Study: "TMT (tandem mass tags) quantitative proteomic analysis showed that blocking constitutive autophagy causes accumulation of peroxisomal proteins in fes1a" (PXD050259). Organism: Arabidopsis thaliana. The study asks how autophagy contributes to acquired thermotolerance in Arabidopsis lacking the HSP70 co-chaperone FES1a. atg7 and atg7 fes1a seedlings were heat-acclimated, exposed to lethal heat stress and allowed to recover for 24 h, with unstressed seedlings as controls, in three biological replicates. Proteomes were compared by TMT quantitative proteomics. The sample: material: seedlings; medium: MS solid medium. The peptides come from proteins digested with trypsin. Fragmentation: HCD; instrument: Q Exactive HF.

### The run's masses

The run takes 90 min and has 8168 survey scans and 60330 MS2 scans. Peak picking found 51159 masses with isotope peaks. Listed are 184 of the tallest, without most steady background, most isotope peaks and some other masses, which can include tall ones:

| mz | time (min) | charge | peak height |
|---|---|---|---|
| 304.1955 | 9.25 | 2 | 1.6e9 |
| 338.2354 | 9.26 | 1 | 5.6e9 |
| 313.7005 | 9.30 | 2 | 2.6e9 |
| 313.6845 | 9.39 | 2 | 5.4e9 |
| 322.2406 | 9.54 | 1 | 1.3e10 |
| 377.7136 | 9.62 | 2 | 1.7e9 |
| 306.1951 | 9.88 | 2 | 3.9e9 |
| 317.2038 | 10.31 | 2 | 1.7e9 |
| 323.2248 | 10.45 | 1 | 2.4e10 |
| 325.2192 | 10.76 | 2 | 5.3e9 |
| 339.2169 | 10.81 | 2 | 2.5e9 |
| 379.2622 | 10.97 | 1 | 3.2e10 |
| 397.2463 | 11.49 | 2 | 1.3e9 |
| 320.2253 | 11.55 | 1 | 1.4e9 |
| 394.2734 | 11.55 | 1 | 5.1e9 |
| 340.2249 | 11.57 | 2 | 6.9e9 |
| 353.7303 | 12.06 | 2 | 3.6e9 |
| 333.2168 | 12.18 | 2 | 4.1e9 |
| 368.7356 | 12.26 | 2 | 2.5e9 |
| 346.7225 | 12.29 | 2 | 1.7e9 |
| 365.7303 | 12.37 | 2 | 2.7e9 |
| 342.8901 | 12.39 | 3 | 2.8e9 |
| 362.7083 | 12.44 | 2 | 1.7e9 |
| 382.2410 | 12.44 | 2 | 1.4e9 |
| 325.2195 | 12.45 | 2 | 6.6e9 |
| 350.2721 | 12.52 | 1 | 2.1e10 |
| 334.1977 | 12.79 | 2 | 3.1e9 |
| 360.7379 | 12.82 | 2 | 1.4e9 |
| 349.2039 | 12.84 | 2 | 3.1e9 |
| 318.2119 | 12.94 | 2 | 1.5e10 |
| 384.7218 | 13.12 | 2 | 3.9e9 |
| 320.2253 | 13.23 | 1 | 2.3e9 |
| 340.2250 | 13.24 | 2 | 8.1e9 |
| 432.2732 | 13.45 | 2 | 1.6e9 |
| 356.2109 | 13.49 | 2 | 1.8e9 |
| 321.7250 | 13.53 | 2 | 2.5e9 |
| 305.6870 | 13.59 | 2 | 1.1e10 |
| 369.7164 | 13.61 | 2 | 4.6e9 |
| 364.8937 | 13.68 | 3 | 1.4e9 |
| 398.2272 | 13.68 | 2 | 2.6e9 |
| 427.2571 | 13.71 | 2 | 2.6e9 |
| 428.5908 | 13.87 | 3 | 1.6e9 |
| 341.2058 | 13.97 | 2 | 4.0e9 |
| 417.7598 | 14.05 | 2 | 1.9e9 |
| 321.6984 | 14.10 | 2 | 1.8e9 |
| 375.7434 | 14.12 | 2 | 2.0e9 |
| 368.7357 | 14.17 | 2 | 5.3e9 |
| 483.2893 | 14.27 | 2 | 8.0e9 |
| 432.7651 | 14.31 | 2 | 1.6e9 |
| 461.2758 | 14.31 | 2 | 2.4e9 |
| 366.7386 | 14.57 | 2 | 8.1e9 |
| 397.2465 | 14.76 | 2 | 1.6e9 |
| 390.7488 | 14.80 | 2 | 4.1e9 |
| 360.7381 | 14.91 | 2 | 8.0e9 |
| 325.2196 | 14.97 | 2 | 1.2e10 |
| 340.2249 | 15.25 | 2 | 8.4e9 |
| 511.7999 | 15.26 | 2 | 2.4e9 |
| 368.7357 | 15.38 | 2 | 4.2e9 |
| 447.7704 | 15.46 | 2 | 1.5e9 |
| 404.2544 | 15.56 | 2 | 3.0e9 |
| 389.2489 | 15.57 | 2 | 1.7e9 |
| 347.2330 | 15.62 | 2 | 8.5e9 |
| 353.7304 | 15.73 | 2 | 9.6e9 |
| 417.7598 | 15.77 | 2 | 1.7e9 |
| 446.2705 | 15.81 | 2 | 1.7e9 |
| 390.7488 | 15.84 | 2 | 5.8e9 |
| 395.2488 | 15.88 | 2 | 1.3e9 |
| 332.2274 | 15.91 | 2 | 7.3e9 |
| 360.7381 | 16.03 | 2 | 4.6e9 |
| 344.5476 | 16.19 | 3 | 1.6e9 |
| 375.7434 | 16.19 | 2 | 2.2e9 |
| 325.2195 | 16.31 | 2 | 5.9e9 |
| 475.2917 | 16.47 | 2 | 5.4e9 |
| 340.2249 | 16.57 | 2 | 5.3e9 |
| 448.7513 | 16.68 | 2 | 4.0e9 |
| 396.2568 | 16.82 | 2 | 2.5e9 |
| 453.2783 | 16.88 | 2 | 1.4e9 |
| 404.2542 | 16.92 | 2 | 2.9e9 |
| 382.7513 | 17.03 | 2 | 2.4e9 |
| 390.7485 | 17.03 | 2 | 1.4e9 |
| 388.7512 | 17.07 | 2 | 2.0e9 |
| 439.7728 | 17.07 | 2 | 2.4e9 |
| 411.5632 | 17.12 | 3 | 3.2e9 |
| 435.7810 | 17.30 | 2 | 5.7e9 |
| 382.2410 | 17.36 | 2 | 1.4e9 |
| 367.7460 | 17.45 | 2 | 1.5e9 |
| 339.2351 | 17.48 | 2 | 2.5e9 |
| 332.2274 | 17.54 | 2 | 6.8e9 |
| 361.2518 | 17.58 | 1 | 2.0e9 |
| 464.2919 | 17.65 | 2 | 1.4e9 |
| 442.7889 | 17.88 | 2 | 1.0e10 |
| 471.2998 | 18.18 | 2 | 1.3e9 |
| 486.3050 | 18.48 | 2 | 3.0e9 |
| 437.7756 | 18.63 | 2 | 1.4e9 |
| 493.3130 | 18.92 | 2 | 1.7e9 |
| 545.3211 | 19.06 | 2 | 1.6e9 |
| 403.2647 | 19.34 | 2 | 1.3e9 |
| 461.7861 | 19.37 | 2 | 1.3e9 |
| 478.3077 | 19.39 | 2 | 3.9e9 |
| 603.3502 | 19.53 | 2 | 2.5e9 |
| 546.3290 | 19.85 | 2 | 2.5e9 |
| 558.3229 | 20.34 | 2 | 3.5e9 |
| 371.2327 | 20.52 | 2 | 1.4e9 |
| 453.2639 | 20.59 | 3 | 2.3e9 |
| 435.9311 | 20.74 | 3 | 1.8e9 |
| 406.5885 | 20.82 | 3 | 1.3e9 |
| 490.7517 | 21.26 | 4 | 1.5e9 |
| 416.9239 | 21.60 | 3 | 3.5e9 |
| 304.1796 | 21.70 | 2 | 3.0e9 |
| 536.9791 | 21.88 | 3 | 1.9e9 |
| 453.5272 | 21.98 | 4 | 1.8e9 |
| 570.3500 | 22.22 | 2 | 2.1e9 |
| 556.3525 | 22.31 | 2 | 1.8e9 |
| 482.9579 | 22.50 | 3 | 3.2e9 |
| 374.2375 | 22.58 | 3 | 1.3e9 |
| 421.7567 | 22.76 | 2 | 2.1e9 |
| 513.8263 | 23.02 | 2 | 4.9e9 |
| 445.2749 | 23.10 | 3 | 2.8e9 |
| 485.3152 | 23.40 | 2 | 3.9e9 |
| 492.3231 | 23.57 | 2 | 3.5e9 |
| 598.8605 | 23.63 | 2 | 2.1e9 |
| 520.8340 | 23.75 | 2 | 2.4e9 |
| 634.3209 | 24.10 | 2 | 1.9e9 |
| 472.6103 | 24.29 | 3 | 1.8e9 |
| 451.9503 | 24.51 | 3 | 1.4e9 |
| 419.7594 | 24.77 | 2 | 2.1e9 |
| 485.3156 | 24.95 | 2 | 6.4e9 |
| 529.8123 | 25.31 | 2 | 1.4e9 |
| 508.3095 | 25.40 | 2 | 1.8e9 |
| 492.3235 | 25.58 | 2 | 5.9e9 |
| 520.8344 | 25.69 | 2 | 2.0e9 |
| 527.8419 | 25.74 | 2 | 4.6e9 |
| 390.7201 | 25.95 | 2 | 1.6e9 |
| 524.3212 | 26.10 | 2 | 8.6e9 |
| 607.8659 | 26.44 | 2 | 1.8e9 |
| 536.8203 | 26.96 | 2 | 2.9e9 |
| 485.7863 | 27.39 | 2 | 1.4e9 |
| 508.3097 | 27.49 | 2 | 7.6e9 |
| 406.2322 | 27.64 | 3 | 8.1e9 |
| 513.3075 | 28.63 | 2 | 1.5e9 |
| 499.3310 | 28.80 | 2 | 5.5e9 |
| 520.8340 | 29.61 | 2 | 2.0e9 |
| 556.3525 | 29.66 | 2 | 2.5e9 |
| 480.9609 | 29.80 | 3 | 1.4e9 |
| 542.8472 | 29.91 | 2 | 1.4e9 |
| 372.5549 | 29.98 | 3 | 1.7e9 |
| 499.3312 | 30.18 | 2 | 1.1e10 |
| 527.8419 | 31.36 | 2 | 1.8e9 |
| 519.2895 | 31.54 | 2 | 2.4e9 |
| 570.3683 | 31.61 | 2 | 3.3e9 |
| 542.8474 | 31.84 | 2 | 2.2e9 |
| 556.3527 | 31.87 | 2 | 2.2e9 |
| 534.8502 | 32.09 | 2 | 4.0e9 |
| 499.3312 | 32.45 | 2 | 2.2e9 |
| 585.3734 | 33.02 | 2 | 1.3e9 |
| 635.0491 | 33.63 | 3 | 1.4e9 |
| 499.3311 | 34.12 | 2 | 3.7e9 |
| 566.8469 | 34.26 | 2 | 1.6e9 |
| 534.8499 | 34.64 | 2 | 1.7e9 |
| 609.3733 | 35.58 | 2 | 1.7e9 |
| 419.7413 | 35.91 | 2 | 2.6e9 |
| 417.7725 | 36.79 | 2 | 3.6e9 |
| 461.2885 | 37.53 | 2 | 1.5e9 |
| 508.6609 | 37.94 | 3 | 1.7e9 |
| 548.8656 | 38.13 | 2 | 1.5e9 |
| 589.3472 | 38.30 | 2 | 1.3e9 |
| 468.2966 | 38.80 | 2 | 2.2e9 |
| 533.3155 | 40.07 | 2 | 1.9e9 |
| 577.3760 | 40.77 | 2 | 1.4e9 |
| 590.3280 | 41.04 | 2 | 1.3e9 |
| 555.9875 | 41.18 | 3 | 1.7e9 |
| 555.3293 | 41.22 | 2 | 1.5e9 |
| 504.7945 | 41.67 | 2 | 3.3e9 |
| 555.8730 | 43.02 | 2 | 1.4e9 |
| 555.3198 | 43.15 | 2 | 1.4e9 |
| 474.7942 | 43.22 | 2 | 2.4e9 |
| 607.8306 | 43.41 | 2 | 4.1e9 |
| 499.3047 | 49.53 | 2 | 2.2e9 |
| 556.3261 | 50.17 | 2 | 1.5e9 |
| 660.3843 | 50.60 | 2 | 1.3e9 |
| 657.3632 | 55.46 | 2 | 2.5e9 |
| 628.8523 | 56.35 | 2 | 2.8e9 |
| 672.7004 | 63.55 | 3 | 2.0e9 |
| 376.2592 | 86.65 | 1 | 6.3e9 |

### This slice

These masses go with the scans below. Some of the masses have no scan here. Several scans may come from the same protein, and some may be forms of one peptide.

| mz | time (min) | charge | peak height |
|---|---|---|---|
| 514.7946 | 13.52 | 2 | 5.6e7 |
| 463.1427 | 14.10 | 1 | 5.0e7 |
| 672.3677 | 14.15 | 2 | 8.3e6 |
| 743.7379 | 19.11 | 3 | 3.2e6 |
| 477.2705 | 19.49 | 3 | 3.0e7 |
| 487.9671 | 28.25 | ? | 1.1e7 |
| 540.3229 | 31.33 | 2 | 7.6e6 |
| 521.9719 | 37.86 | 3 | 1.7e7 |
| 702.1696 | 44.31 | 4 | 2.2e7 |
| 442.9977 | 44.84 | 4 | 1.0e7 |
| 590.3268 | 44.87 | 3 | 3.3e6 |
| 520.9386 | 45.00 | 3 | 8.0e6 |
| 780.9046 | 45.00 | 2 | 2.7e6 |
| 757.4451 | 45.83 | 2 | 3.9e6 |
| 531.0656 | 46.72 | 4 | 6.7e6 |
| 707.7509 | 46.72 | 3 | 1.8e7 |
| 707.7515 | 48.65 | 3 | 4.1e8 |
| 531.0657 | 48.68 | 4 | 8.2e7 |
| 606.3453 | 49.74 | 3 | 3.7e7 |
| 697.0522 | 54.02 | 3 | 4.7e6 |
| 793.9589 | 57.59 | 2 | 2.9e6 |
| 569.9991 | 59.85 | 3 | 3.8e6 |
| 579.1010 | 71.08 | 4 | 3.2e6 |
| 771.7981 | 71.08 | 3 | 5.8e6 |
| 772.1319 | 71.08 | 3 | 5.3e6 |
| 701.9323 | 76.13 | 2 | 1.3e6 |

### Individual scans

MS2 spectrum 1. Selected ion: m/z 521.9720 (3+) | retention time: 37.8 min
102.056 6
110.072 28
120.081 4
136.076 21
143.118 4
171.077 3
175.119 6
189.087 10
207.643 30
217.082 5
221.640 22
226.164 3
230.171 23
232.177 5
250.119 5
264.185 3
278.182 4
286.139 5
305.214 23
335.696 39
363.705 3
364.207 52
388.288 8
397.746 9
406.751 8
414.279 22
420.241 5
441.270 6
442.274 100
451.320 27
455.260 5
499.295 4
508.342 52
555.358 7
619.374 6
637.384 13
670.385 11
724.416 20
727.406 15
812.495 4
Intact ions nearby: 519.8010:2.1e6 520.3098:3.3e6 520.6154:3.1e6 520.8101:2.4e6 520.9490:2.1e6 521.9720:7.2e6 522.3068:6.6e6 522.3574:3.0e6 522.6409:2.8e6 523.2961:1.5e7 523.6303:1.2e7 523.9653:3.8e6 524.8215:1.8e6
Candidate: (tmtpro)-HIDGLSEGK(tmtpro) 0.99
Protein: Indole-3-acetic acid-amido synthetase GH3.15 (GH3.15, Q8GZ29)
Matched peaks:
* 102.056 = immonium E
* 110.072 = immonium H
* 189.087 = int(SE-CO)
* 217.082 = int(SE)
* 221.640 = b1++
* 226.164 = y1++
* 278.182 = b2++
* 286.139 = int(IDG)
* 305.214 = intact tag
* 335.696 = b3++
* 364.207 = b4++
* 414.279 = a1
* 442.274 = b1
* 451.320 = y1
* 455.260 = b6-H2O++
* 508.342 = y2
* 555.358 = b2
* 619.374 = y3-H2O
* 637.384 = y3
* 670.385 = b3
* 724.416 = y4
* 727.406 = b4

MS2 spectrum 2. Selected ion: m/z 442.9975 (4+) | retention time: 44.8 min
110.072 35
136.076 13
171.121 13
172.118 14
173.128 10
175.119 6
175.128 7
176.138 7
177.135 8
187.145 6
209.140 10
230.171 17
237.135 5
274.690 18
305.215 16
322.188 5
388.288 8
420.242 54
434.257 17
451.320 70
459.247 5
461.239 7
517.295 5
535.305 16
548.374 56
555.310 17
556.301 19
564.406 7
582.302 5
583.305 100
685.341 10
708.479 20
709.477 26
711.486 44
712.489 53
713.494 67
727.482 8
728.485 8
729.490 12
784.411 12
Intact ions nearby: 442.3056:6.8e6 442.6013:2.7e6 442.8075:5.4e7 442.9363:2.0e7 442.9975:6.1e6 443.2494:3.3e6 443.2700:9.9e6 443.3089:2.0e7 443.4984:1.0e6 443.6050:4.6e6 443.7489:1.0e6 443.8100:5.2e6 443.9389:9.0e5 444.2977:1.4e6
Candidate: (tmtpro)-ETVTIHVEPHFR 0.99
Protein: hypothetical protein (AT9943_LOCUS17204, A0A7G2F590)
Matched peaks:
* 110.072 = immonium H
* 175.119 = y1
* 305.215 = intact tag
* 322.188 = y2
* 434.257 = b1
* 459.247 = y3
* 461.239 = y7++
* 517.295 = b2-H2O
* 535.305 = b2
* 556.301 = y4
* 685.341 = y5
* 784.411 = y6

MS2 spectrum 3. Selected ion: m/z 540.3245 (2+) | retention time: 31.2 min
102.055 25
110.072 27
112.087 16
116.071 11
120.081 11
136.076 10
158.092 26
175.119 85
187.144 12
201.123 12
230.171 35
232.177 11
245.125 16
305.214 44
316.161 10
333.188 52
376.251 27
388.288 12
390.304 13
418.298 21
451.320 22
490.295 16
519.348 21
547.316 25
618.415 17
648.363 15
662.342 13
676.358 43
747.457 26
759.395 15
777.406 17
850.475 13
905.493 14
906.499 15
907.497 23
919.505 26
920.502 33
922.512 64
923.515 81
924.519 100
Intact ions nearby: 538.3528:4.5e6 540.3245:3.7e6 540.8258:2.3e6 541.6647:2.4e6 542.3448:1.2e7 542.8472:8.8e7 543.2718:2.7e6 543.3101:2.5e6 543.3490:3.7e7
Candidate: (tmtpro)-ITVEASR 0.95
Protein: Serine/arginine-rich splicing factor RS2Z32 (RS2Z32, Q9FYB7)
Matched peaks:
* 102.055 = immonium E
* 112.087 = immonium R-NH3
* 158.092 = y1-NH3
* 175.119 = y1
* 245.125 = y2-NH3
* 305.214 = intact tag
* 316.161 = y3-NH3
* 333.188 = y3
* 390.304 = a1
* 418.298 = b1
* 519.348 = b2
* 618.415 = b3
* 662.342 = y6
* 747.457 = b4

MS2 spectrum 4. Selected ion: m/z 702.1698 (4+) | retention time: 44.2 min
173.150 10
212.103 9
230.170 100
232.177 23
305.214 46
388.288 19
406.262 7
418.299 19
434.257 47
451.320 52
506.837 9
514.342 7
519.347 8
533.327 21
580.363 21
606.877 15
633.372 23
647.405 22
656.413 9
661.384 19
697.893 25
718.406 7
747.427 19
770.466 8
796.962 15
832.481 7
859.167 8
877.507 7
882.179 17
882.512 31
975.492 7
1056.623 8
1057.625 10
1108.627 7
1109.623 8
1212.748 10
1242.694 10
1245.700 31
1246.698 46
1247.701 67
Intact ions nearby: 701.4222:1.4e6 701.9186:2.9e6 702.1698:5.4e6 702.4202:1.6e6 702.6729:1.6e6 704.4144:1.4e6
Candidate: (tmtpro)-EVQGK(tmtpro)DEVVAEK(tmtpro)EK(tmtpro) with an M+1 precursor 0.99
Protein: hypothetical protein (AT9943_LOCUS17204, A0A7G2F590)
Matched peaks:
* 305.214 = intact tag
* 406.262 = a1
* 434.257 = b1
* 451.320 = y1
* 506.837 = y3++
* 533.327 = b2
* 580.363 = y2
* 606.877 = y5++
* 633.372 = b6++
* 647.405 = y6-H2O++
* 656.413 = y6++
* 661.384 = b3
* 697.893 = b7++
* 718.406 = b4
* 747.427 = b8++
* 770.466 = y8++
* 796.962 = b9++
* 832.481 = b10++
* 1212.748 = y5

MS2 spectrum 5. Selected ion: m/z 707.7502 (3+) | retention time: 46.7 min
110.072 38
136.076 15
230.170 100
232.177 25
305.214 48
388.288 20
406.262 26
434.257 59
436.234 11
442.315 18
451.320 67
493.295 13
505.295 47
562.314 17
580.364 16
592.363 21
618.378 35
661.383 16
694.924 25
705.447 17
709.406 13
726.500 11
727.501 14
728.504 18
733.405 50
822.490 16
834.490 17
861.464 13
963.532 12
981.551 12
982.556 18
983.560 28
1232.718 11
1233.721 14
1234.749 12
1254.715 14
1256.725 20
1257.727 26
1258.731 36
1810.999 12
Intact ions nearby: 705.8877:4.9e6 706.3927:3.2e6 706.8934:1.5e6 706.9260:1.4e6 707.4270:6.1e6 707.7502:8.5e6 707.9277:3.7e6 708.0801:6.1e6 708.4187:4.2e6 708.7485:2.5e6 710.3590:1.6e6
Candidate: (tmtpro)-EAIDGAYVDK(tmtpro)K(tmtpro) 0.99
Protein: Small ribosomal subunit protein uS17z (RPS11A, P16181)
Matched peaks:
* 136.076 = immonium Y
* 305.214 = intact tag
* 406.262 = a1
* 434.257 = b1
* 442.315 = y2++
* 451.320 = y1
* 505.295 = b2
* 618.378 = b3
* 694.924 = y7++
* 733.405 = b4
* 861.464 = b6
Apparently also in the isolation window: (tmtpro)-TSVLEEK(tmtpro) (2+, m/z 707.43): b2 493.295, y2 580.364, b3 592.363, b4 705.447, y3 709.406, y4 822.490, b5 834.490, b6 963.532

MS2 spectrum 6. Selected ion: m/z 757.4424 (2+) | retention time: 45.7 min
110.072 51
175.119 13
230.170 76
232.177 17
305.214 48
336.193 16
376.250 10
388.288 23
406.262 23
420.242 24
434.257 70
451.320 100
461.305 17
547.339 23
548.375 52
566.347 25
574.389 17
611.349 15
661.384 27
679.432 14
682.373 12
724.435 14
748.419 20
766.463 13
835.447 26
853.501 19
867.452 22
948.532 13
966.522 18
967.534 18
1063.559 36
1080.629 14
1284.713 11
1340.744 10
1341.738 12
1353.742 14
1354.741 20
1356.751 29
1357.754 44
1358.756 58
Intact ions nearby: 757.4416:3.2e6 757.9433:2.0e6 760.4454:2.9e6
Candidate: (tmtpro)-ELNSSLDK(tmtpro) 0.99
Protein: hypothetical protein (AT9943_LOCUS17204, A0A7G2F590)
Matched peaks:
* 305.214 = intact tag
* 406.262 = a1
* 434.257 = b1
* 451.320 = y1
* 547.339 = b2
* 566.347 = y2
* 661.384 = b3
* 679.432 = y3
* 748.419 = b4
* 766.463 = y4
* 835.447 = b5
* 853.501 = y5
* 948.532 = b6
* 967.534 = y6
* 1063.559 = b7
* 1080.629 = y7

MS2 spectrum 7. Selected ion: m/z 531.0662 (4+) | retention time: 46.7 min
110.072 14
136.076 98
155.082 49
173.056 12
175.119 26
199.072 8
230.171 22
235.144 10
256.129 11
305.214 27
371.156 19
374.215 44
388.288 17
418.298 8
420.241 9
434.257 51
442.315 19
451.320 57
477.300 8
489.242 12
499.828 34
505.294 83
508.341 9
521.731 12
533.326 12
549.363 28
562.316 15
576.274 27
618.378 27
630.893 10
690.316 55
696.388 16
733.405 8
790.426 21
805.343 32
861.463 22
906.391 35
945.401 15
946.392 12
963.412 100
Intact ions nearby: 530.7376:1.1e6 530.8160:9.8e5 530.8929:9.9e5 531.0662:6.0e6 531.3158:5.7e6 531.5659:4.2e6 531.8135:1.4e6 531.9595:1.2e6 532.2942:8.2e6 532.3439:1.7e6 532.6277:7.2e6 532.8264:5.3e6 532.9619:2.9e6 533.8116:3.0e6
The same neutral mass as scan 5, in a different charge state and at about the same time. Recurring here: that scan's b1, b2, b3, b4, b6, y1 and y2++.
Candidate: (tmtpro)-EAIDGAYVDK(tmtpro)K(tmtpro) 0.99
Protein: Small ribosomal subunit protein uS17z (RPS11A, P16181)
Matched peaks:
* 136.076 = immonium Y
* 173.056 = int(DG)
* 305.214 = intact tag
* 434.257 = b1
* 442.315 = y2++
* 451.320 = y1
* 477.300 = a2
* 499.828 = y3++
* 505.294 = b2
* 549.363 = y4++
* 618.378 = b3
* 630.893 = y5++
* 733.405 = b4
* 790.426 = b5
* 861.463 = b6

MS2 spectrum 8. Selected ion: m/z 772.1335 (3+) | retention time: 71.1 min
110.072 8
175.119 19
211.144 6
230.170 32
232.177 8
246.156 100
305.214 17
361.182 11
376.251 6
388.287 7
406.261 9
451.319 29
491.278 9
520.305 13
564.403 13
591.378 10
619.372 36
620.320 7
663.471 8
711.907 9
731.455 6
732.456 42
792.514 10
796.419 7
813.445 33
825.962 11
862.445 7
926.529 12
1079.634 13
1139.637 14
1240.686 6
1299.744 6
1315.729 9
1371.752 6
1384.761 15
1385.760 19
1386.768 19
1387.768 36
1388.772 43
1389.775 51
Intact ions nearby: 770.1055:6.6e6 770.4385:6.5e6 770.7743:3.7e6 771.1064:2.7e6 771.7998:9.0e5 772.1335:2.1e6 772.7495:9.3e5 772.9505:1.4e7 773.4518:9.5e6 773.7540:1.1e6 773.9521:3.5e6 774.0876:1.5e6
Candidate: (tmtpro)-ADELEK(tmtpro)QVEVLK(tmtpro) with an M+1 precursor 0.90
Protein: hypothetical protein (AT9943_LOCUS17204, A0A7G2F590)
Matched peaks:
* 305.214 = intact tag
* 376.251 = b1
* 451.319 = y1
* 491.278 = b2
* 564.403 = y2
* 620.320 = b3
* 663.471 = y3
* 711.907 = b7++
* 792.514 = y4
* 825.962 = b9++
* 862.445 = b5

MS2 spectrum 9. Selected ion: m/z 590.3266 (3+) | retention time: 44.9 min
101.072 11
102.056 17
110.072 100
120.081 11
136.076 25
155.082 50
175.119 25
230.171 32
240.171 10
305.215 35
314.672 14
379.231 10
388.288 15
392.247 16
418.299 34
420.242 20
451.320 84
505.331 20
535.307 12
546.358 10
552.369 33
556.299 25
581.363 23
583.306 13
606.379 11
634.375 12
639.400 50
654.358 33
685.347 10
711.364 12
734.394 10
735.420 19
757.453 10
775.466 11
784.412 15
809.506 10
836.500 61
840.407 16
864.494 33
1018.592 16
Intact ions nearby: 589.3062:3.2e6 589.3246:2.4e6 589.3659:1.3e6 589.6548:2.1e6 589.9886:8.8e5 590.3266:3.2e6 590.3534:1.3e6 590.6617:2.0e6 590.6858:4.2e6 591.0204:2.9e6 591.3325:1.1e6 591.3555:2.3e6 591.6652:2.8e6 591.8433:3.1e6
Same neutral mass as scan 2, at another charge and at about the same time. The peaks in common include that scan's b2, y1, y4, y5 and y6.
Candidate: (tmtpro)-ETVTIHVEPHFR 0.99
Protein: hypothetical protein (AT9943_LOCUS17204, A0A7G2F590)
Matched peaks:
* 102.056 = immonium E
* 110.072 = immonium H
* 120.081 = immonium F
* 175.119 = y1
* 305.215 = intact tag
* 535.307 = b2
* 556.299 = y4
* 606.379 = a3
* 634.375 = b3
* 685.347 = y5
* 735.420 = b4
* 784.412 = y6

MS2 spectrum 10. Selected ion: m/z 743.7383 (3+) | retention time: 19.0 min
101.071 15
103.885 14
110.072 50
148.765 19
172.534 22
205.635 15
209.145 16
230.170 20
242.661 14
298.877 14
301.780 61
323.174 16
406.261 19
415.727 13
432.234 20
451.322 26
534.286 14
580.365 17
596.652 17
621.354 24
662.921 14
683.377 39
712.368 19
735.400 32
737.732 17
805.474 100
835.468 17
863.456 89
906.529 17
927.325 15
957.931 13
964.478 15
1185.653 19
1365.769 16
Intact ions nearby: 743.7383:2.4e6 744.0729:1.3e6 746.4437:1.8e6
Candidate: (tmtpro)-TSQNQPPQHTPQEK(tmtpro) with an M+1 precursor 0.99
Protein: Expressed protein (At2g33845, Q8RYC3)
Matched peaks:
* 101.071 = immonium Q
* 110.072 = immonium H
* 323.174 = int(QPP)
* 406.261 = b1
* 451.322 = y1
* 580.365 = y2
* 621.354 = b3
* 683.377 = y9++
* 712.368 = b10++
* 735.400 = b4
* 737.732 = p-NH3+++
* 805.474 = y4
* 863.456 = b5
* 906.529 = y5

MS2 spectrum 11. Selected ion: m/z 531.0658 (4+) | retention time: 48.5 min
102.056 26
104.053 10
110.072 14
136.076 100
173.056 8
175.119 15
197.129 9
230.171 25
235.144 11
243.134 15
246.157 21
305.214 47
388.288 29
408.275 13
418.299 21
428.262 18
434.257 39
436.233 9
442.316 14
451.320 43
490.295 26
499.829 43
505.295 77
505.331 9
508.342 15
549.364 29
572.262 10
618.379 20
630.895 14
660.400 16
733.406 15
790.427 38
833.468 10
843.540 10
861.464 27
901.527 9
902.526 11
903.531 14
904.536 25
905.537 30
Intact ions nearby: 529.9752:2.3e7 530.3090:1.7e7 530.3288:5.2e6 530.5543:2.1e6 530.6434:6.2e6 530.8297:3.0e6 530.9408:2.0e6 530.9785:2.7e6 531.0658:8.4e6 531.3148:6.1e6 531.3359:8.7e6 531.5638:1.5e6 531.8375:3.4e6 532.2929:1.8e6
The same precursor as scan 7, but 2 min later. Shared peaks include that scan's b4, b5, b6, y1, y2++, y3++, y4++ and y5++.
Candidate: (tmtpro)-EAIDGAYVDK(tmtpro)K(tmtpro) 0.99
Protein: Small ribosomal subunit protein uS17z (RPS11A, P16181)
Matched peaks:
* 102.056 = immonium E
* 136.076 = immonium Y
* 173.056 = int(DG)
* 305.214 = intact tag
* 434.257 = b1
* 442.316 = y2++
* 451.320 = y1
* 499.829 = y3++
* 505.295 = b2
* 549.364 = y4++
* 618.379 = b3
* 630.895 = y5++
* 733.406 = b4
* 790.427 = b5
* 833.468 = a6
* 861.464 = b6

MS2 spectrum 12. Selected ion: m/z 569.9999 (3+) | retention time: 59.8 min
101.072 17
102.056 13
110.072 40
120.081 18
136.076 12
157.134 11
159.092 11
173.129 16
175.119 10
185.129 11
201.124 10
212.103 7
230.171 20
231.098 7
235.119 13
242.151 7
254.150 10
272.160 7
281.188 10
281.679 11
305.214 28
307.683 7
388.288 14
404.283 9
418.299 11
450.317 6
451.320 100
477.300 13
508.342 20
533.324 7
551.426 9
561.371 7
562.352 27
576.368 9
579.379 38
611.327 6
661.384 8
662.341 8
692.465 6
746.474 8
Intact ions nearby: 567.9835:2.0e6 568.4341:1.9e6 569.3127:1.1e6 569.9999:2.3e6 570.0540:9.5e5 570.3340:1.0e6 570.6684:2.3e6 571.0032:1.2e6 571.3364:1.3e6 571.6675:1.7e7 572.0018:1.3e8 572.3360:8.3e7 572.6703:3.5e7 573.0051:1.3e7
Candidate: IASLQTEVSSLQK(tmtpro) 0.85
Protein: hypothetical protein (AT9943_LOCUS17204, A0A7G2F590)
Matched peaks:
* 101.072 = immonium Q
* 102.056 = immonium E
* 157.134 = a2
* 185.129 = b2
* 254.150 = b3-H2O
* 272.160 = b3
* 281.679 = y2-NH3++
* 305.214 = intact tag
* 451.320 = y1
* 561.371 = y2-H2O
* 562.352 = y2-NH3
* 579.379 = y2
* 692.465 = y3

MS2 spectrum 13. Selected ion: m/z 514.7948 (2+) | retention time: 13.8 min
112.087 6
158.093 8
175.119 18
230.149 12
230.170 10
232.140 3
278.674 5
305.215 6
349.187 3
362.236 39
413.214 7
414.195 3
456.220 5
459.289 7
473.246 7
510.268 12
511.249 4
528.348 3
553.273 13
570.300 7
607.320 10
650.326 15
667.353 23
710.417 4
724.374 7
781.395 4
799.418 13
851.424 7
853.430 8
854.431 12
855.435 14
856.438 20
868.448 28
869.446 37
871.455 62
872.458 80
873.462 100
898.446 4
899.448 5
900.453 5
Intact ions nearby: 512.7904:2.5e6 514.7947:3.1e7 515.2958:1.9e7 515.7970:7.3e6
Candidate: (tmtpro)-GPPPGSGR 0.99
Protein: Serine/arginine-rich splicing factor RS2Z32 (RS2Z32, Q9FYB7)
Matched peaks:
* 112.087 = immonium R-NH3
* 158.093 = y1-NH3
* 175.119 = y1
* 232.140 = y2
* 305.215 = intact tag
* 349.187 = int(PPPG)
* 362.236 = b1
* 456.220 = y5-NH3
* 459.289 = b2
* 473.246 = y5
* 528.348 = a3
* 553.273 = y6-NH3
* 570.300 = y6
* 650.326 = y7-NH3
* 667.353 = y7
* 710.417 = b5

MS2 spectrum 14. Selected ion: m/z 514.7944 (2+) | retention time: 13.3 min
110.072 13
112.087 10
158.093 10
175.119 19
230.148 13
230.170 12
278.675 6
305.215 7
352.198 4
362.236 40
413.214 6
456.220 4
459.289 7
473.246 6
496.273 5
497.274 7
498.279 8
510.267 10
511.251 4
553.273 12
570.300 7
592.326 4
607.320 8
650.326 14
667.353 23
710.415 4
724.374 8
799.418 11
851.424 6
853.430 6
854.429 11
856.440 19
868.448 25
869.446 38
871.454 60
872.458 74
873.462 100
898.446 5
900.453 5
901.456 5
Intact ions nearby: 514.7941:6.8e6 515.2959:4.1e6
Same precursor as scan 13. Shared peaks include scan 13's b1, b2, b5, y1, y5, y6 and y7.
Candidate: (tmtpro)-GPPPGSGR 0.99
Protein: Serine/arginine-rich splicing factor RS2Z32 (RS2Z32, Q9FYB7)
Matched peaks:
* 112.087 = immonium R-NH3
* 158.093 = y1-NH3
* 175.119 = y1
* 305.215 = intact tag
* 362.236 = b1
* 456.220 = y5-NH3
* 459.289 = b2
* 473.246 = y5
* 553.273 = y6-NH3
* 570.300 = y6
* 650.326 = y7-NH3
* 667.353 = y7
* 710.415 = b5

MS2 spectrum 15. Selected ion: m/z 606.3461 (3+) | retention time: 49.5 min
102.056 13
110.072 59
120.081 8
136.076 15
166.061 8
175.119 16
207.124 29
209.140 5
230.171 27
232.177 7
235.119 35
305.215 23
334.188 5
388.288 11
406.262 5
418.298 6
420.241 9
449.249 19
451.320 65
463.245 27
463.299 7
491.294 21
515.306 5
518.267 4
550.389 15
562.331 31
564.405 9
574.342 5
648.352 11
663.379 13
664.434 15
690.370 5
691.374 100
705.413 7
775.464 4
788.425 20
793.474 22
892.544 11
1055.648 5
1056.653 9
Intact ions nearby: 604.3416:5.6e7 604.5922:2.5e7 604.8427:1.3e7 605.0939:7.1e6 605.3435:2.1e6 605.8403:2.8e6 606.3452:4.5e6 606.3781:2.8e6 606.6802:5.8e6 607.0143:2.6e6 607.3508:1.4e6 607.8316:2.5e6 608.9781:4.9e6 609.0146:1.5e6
Candidate: (tmtpro)-WAEPHVENVK(tmtpro) 0.99
Protein: hypothetical protein (AT9943_LOCUS17204, A0A7G2F590)
Matched peaks:
* 102.056 = immonium E
* 110.072 = immonium H
* 207.124 = int(PH-CO)
* 235.119 = int(PH)
* 305.215 = intact tag
* 334.188 = int(PHV)
* 451.320 = y1
* 463.245 = b5++
* 463.299 = a1
* 491.294 = b1
* 515.306 = y6++
* 550.389 = y2
* 562.331 = b2
* 663.379 = a3
* 664.434 = y3
* 691.374 = b3
* 775.464 = y4-H2O
* 788.425 = b4
* 793.474 = y4
* 892.544 = y5

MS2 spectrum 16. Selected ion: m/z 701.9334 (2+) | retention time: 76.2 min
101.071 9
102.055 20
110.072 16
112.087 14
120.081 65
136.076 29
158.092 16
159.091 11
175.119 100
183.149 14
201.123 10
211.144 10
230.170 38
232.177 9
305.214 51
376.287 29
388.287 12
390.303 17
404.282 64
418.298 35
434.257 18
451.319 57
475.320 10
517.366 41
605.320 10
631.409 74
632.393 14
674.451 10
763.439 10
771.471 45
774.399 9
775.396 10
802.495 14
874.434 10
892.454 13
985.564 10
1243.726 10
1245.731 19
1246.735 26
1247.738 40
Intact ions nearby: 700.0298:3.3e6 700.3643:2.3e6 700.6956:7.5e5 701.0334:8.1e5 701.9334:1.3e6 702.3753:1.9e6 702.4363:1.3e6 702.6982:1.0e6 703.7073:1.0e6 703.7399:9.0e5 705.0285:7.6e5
Candidate: (tmtpro)-IVDAVVVLDR 0.99
Protein: Small ribosomal subunit protein mS86 (RBG6, Q9FZ84)
Matched peaks:
* 112.087 = immonium R-NH3
* 158.092 = y1-NH3
* 175.119 = y1
* 305.214 = intact tag
* 390.303 = a1
* 418.298 = b1
* 517.366 = b2
* 632.393 = b3
* 771.471 = y7
* 802.495 = b5
* 985.564 = y9

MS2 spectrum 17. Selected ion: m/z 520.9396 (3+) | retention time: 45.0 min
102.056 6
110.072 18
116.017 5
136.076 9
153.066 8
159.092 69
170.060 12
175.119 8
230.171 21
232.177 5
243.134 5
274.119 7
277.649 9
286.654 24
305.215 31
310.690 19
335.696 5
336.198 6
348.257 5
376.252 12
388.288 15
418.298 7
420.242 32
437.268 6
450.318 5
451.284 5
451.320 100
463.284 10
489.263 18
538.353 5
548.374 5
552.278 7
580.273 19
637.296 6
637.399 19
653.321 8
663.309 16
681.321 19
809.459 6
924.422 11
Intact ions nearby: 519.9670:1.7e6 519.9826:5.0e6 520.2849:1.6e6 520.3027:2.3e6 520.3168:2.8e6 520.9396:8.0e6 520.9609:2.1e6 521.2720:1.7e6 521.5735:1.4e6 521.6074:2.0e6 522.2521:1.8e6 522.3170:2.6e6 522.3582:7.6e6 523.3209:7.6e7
Candidate: (tmtpro)-DC(cam)TAGDWK(tmtpro) 0.99
Protein: Serine/arginine-rich splicing factor RS2Z32 (RS2Z32, Q9FYB7) (or a close relative)
Matched peaks:
* 159.092 = immonium W
* 305.215 = intact tag
* 310.690 = y2-NH3++
* 420.242 = b1
* 451.320 = y1
* 552.278 = a2
* 580.273 = b2
* 637.399 = y2
* 653.321 = a3
* 663.309 = b3-H2O
* 681.321 = b3

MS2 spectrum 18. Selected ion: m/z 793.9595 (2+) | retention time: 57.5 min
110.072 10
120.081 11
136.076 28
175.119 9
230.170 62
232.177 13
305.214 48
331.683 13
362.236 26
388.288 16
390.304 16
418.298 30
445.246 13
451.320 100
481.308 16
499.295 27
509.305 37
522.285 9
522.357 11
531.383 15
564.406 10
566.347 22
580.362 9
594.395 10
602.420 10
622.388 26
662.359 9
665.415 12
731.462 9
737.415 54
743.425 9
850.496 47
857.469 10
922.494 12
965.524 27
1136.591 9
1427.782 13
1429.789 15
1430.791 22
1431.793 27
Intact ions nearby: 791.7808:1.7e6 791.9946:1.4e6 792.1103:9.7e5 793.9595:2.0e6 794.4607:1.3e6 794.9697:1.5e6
Candidate: (tmtpro)-GFLN(deam)GQVDK(tmtpro) 0.99
Protein: Indole-3-acetic acid-amido synthetase GH3.15 (GH3.15, Q8GZ29)
Matched peaks:
* 120.081 = immonium F
* 305.214 = intact tag
* 362.236 = b1
* 451.320 = y1
* 481.308 = a2
* 509.305 = b2
* 566.347 = y2
* 594.395 = a3
* 622.388 = b3
* 665.415 = y3
* 737.415 = b4
* 850.496 = y5
* 922.494 = b6
* 965.524 = y6
* 1136.591 = b8

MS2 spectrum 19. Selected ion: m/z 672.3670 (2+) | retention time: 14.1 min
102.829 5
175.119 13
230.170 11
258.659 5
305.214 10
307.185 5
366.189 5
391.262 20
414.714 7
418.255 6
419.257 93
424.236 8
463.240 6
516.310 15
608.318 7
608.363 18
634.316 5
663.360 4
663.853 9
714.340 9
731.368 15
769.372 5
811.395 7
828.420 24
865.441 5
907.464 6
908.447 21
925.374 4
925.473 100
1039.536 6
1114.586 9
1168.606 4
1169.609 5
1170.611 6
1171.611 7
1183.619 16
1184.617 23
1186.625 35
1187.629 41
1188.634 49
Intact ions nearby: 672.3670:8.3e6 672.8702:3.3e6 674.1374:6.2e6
Candidate: (tmtpro)-NPPPPSSSTR 0.99
Protein: Expressed protein (At2g33845, Q8RYC3)
Matched peaks:
* 175.119 = y1
* 305.214 = intact tag
* 366.189 = y7++
* 391.262 = a1
* 414.714 = y8++
* 419.257 = b1
* 463.240 = y9++
* 516.310 = b2
* 634.316 = y6
* 663.360 = p-H2O++
* 663.853 = p-NH3++
* 714.340 = y7-NH3
* 731.368 = y7
* 811.395 = y8-NH3
* 828.420 = y8
* 907.464 = y9-H2O
* 908.447 = y9-NH3
* 925.473 = y9
* 1169.609 = b9
* 1170.611 = b9 isotope
* 1171.611 = b9 2nd isotope

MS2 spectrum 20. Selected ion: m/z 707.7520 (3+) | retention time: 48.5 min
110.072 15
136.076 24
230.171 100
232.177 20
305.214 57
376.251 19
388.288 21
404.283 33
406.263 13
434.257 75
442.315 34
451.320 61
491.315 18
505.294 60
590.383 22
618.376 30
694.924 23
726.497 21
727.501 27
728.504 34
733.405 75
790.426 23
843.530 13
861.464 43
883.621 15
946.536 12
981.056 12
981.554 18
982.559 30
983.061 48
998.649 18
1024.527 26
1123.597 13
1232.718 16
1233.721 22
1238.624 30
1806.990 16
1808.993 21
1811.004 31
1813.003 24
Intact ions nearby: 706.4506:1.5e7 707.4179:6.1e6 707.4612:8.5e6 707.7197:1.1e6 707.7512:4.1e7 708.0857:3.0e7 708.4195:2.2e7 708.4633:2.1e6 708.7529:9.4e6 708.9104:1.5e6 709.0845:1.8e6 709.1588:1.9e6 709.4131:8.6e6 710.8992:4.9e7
The same neutral mass as scan 11, at another charge and at about the same time. Recurring here: that scan's b1, b2, b3, b4, b5, b6, y1 and y2++.
Candidate: (tmtpro)-EAIDGAYVDK(tmtpro)K(tmtpro) 0.99
Protein: Small ribosomal subunit protein uS17z (RPS11A, P16181)
Matched peaks:
* 136.076 = immonium Y
* 305.214 = intact tag
* 406.263 = a1
* 434.257 = b1
* 442.315 = y2++
* 451.320 = y1
* 491.315 = y3-NH3++
* 505.294 = b2
* 590.383 = a3
* 618.376 = b3
* 694.924 = y7++
* 733.405 = b4
* 790.426 = b5
* 861.464 = b6
* 883.621 = y2
* 998.649 = y3
* 1024.527 = b7
* 1123.597 = b8
* 1238.624 = b9

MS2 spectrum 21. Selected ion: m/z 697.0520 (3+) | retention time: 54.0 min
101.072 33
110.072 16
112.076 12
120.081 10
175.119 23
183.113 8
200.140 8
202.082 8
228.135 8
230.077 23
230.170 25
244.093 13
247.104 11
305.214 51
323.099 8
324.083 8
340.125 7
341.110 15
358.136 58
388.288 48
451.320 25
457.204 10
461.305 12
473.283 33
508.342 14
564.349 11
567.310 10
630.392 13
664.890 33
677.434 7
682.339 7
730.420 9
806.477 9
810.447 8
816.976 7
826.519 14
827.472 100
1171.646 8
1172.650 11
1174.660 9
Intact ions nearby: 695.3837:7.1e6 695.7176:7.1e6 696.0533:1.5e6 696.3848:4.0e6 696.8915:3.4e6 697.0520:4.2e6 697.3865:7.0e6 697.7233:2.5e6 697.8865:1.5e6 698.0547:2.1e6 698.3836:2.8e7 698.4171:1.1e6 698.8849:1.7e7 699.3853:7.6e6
Candidate: NDQVELMK(tmtpro)PGATVNLR 0.90
Protein: Expressed protein (At2g33845, Q8RYC3)
Matched peaks:
* 101.072 = immonium Q
* 175.119 = y1
* 202.082 = a2
* 230.077 = b2
* 305.214 = intact tag
* 340.125 = b3-H2O
* 341.110 = b3-NH3
* 358.136 = b3
* 457.204 = b4
* 630.392 = y9++
* 677.434 = int(LMK(tmtpro))
* 730.420 = y7
* 806.477 = int(ELMK(tmtpro))
* 810.447 = y8-NH3
* 816.976 = y12++
* 827.472 = y8

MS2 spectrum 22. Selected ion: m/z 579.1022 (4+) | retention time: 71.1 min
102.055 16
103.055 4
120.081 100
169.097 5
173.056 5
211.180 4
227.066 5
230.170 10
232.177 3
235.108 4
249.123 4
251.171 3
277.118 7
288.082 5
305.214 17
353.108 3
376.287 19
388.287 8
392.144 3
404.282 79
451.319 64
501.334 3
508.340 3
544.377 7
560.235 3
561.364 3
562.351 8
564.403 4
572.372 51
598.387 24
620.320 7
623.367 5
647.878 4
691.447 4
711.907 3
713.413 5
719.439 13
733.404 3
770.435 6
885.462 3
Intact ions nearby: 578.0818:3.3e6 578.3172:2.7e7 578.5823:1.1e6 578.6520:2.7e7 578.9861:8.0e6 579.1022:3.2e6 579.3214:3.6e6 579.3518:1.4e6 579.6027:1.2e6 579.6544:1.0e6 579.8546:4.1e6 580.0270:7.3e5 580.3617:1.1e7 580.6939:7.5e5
Candidate: (tmtpro)-ADELEK(tmtpro)QVEVLK(tmtpro) 0.99
Protein: hypothetical protein (AT9943_LOCUS17204, A0A7G2F590)
Matched peaks:
* 102.055 = immonium E
* 305.214 = intact tag
* 451.319 = y1
* 564.403 = y2
* 620.320 = b3
* 647.878 = b6++
* 711.907 = b7++
* 733.404 = b4
Apparently also in the isolation window: (tmtpro)-VPAFEDGDFK(tmtpro) (3+, m/z 578.32): b2 501.334, b3 572.372, y2 598.387, y3 713.413, b4 719.439, y4 770.435, y5 885.462

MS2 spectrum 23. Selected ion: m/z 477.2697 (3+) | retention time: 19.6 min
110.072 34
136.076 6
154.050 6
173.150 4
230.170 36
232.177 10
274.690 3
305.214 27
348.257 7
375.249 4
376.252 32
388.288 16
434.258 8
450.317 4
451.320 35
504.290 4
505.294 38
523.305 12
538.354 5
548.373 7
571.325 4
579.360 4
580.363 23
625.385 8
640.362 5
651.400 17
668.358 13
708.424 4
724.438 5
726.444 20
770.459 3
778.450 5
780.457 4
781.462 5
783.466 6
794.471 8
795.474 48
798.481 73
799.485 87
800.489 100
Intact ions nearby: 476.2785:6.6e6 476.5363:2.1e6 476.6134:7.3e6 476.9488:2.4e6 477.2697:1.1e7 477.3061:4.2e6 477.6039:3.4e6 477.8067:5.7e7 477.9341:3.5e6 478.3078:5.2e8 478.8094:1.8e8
Candidate: (tmtpro)-EAYHSSK(tmtpro) 0.99
Protein: hypothetical protein (AT9943_LOCUS17204, A0A7G2F590)
Matched peaks:
* 110.072 = immonium H
* 136.076 = immonium Y
* 305.214 = intact tag
* 434.258 = b1
* 451.320 = y1
* 505.294 = b2
* 538.354 = y2
* 625.385 = y3
* 640.362 = a3
* 668.358 = b3

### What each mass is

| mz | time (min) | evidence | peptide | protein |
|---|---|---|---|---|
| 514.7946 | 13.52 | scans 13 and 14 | (tmtpro)-GPPPGSGR | RS2Z32 |
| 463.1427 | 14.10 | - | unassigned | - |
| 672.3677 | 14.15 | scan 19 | (tmtpro)-NPPPPSSSTR | Expressed protein (Q8RYC3) |
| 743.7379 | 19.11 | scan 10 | (tmtpro)-TSQNQPPQHTPQEK(tmtpro) with an M+1 precursor | Expressed protein (Q8RYC3) |
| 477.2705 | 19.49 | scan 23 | (tmtpro)-EAYHSSK(tmtpro) | hypothetical protein (A0A7G2F590) |
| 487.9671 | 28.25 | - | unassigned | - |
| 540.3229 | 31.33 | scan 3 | (tmtpro)-ITVEASR | RS2Z32 |
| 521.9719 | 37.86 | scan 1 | (tmtpro)-HIDGLSEGK(tmtpro) | GH3.15 |
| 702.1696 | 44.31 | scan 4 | (tmtpro)-EVQGK(tmtpro)DEVVAEK(tmtpro)EK(tmtpro) with an M+1 precursor | hypothetical protein (A0A7G2F590) |
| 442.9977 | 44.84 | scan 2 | (tmtpro)-ETVTIHVEPHFR | hypothetical protein (A0A7G2F590) |
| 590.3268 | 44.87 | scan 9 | (tmtpro)-ETVTIHVEPHFR | hypothetical protein (A0A7G2F590) |
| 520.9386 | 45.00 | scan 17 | (tmtpro)-DC(cam)TAGDWK(tmtpro) | RS2Z32 (or a close relative) |
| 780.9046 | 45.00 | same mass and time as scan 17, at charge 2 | (tmtpro)-DC(cam)TAGDWK(tmtpro) | RS2Z32 (or a close relative) |
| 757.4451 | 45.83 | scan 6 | (tmtpro)-ELNSSLDK(tmtpro) | hypothetical protein (A0A7G2F590) |
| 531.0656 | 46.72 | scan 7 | (tmtpro)-EAIDGAYVDK(tmtpro)K(tmtpro) | RPS11A |
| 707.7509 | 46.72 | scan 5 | (tmtpro)-EAIDGAYVDK(tmtpro)K(tmtpro) | RPS11A |
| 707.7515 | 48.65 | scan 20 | (tmtpro)-EAIDGAYVDK(tmtpro)K(tmtpro) | RPS11A |
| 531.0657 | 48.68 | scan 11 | (tmtpro)-EAIDGAYVDK(tmtpro)K(tmtpro) | RPS11A |
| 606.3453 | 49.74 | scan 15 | (tmtpro)-WAEPHVENVK(tmtpro) | hypothetical protein (A0A7G2F590) |
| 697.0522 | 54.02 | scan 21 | NDQVELMK(tmtpro)PGATVNLR | Expressed protein (Q8RYC3) |
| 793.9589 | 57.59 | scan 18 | (tmtpro)-GFLN(deam)GQVDK(tmtpro) | GH3.15 |
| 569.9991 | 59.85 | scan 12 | IASLQTEVSSLQK(tmtpro) | hypothetical protein (A0A7G2F590) |
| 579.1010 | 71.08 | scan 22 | (tmtpro)-ADELEK(tmtpro)QVEVLK(tmtpro) | hypothetical protein (A0A7G2F590) |
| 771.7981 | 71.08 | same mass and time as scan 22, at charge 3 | (tmtpro)-ADELEK(tmtpro)QVEVLK(tmtpro) | hypothetical protein (A0A7G2F590) |
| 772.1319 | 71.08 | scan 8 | (tmtpro)-ADELEK(tmtpro)QVEVLK(tmtpro) with an M+1 precursor | hypothetical protein (A0A7G2F590) |
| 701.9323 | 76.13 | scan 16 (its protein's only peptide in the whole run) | (tmtpro)-IVDAVVVLDR | RBG6 (rests on one peptide) |

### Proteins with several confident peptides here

- Scans 1 and 18: 2 peptides of Indole-3-acetic acid-amido synthetase GH3.15 (GH3.15, Q8GZ29). These scans cover residues 47-55 and 132-140 of its 595 residues.
- Scans 2, 4, 6, 8, 9, 12, 15, 22 and 23: 7 peptides of hypothetical protein (AT9943_LOCUS17204, A0A7G2F590). These scans cover residues 63-76, 85-97, 114-125, 151-158, 250-259, 268-279 and 287-293 of its 437 residues.
- Scans 3, 13, 14 and 17: 3 peptides of Serine/arginine-rich splicing factor RS2Z32 (RS2Z32, Q9FYB7). These scans cover residues 74-80, 93-100 and 113-120 of its 284 residues. 1 of the peptides could also come from a close relative.
- Scans 10, 19 and 21: 3 peptides of Expressed protein (At2g33845, Q8RYC3). These scans cover residues 29-52 and 117-132 of its 182 residues.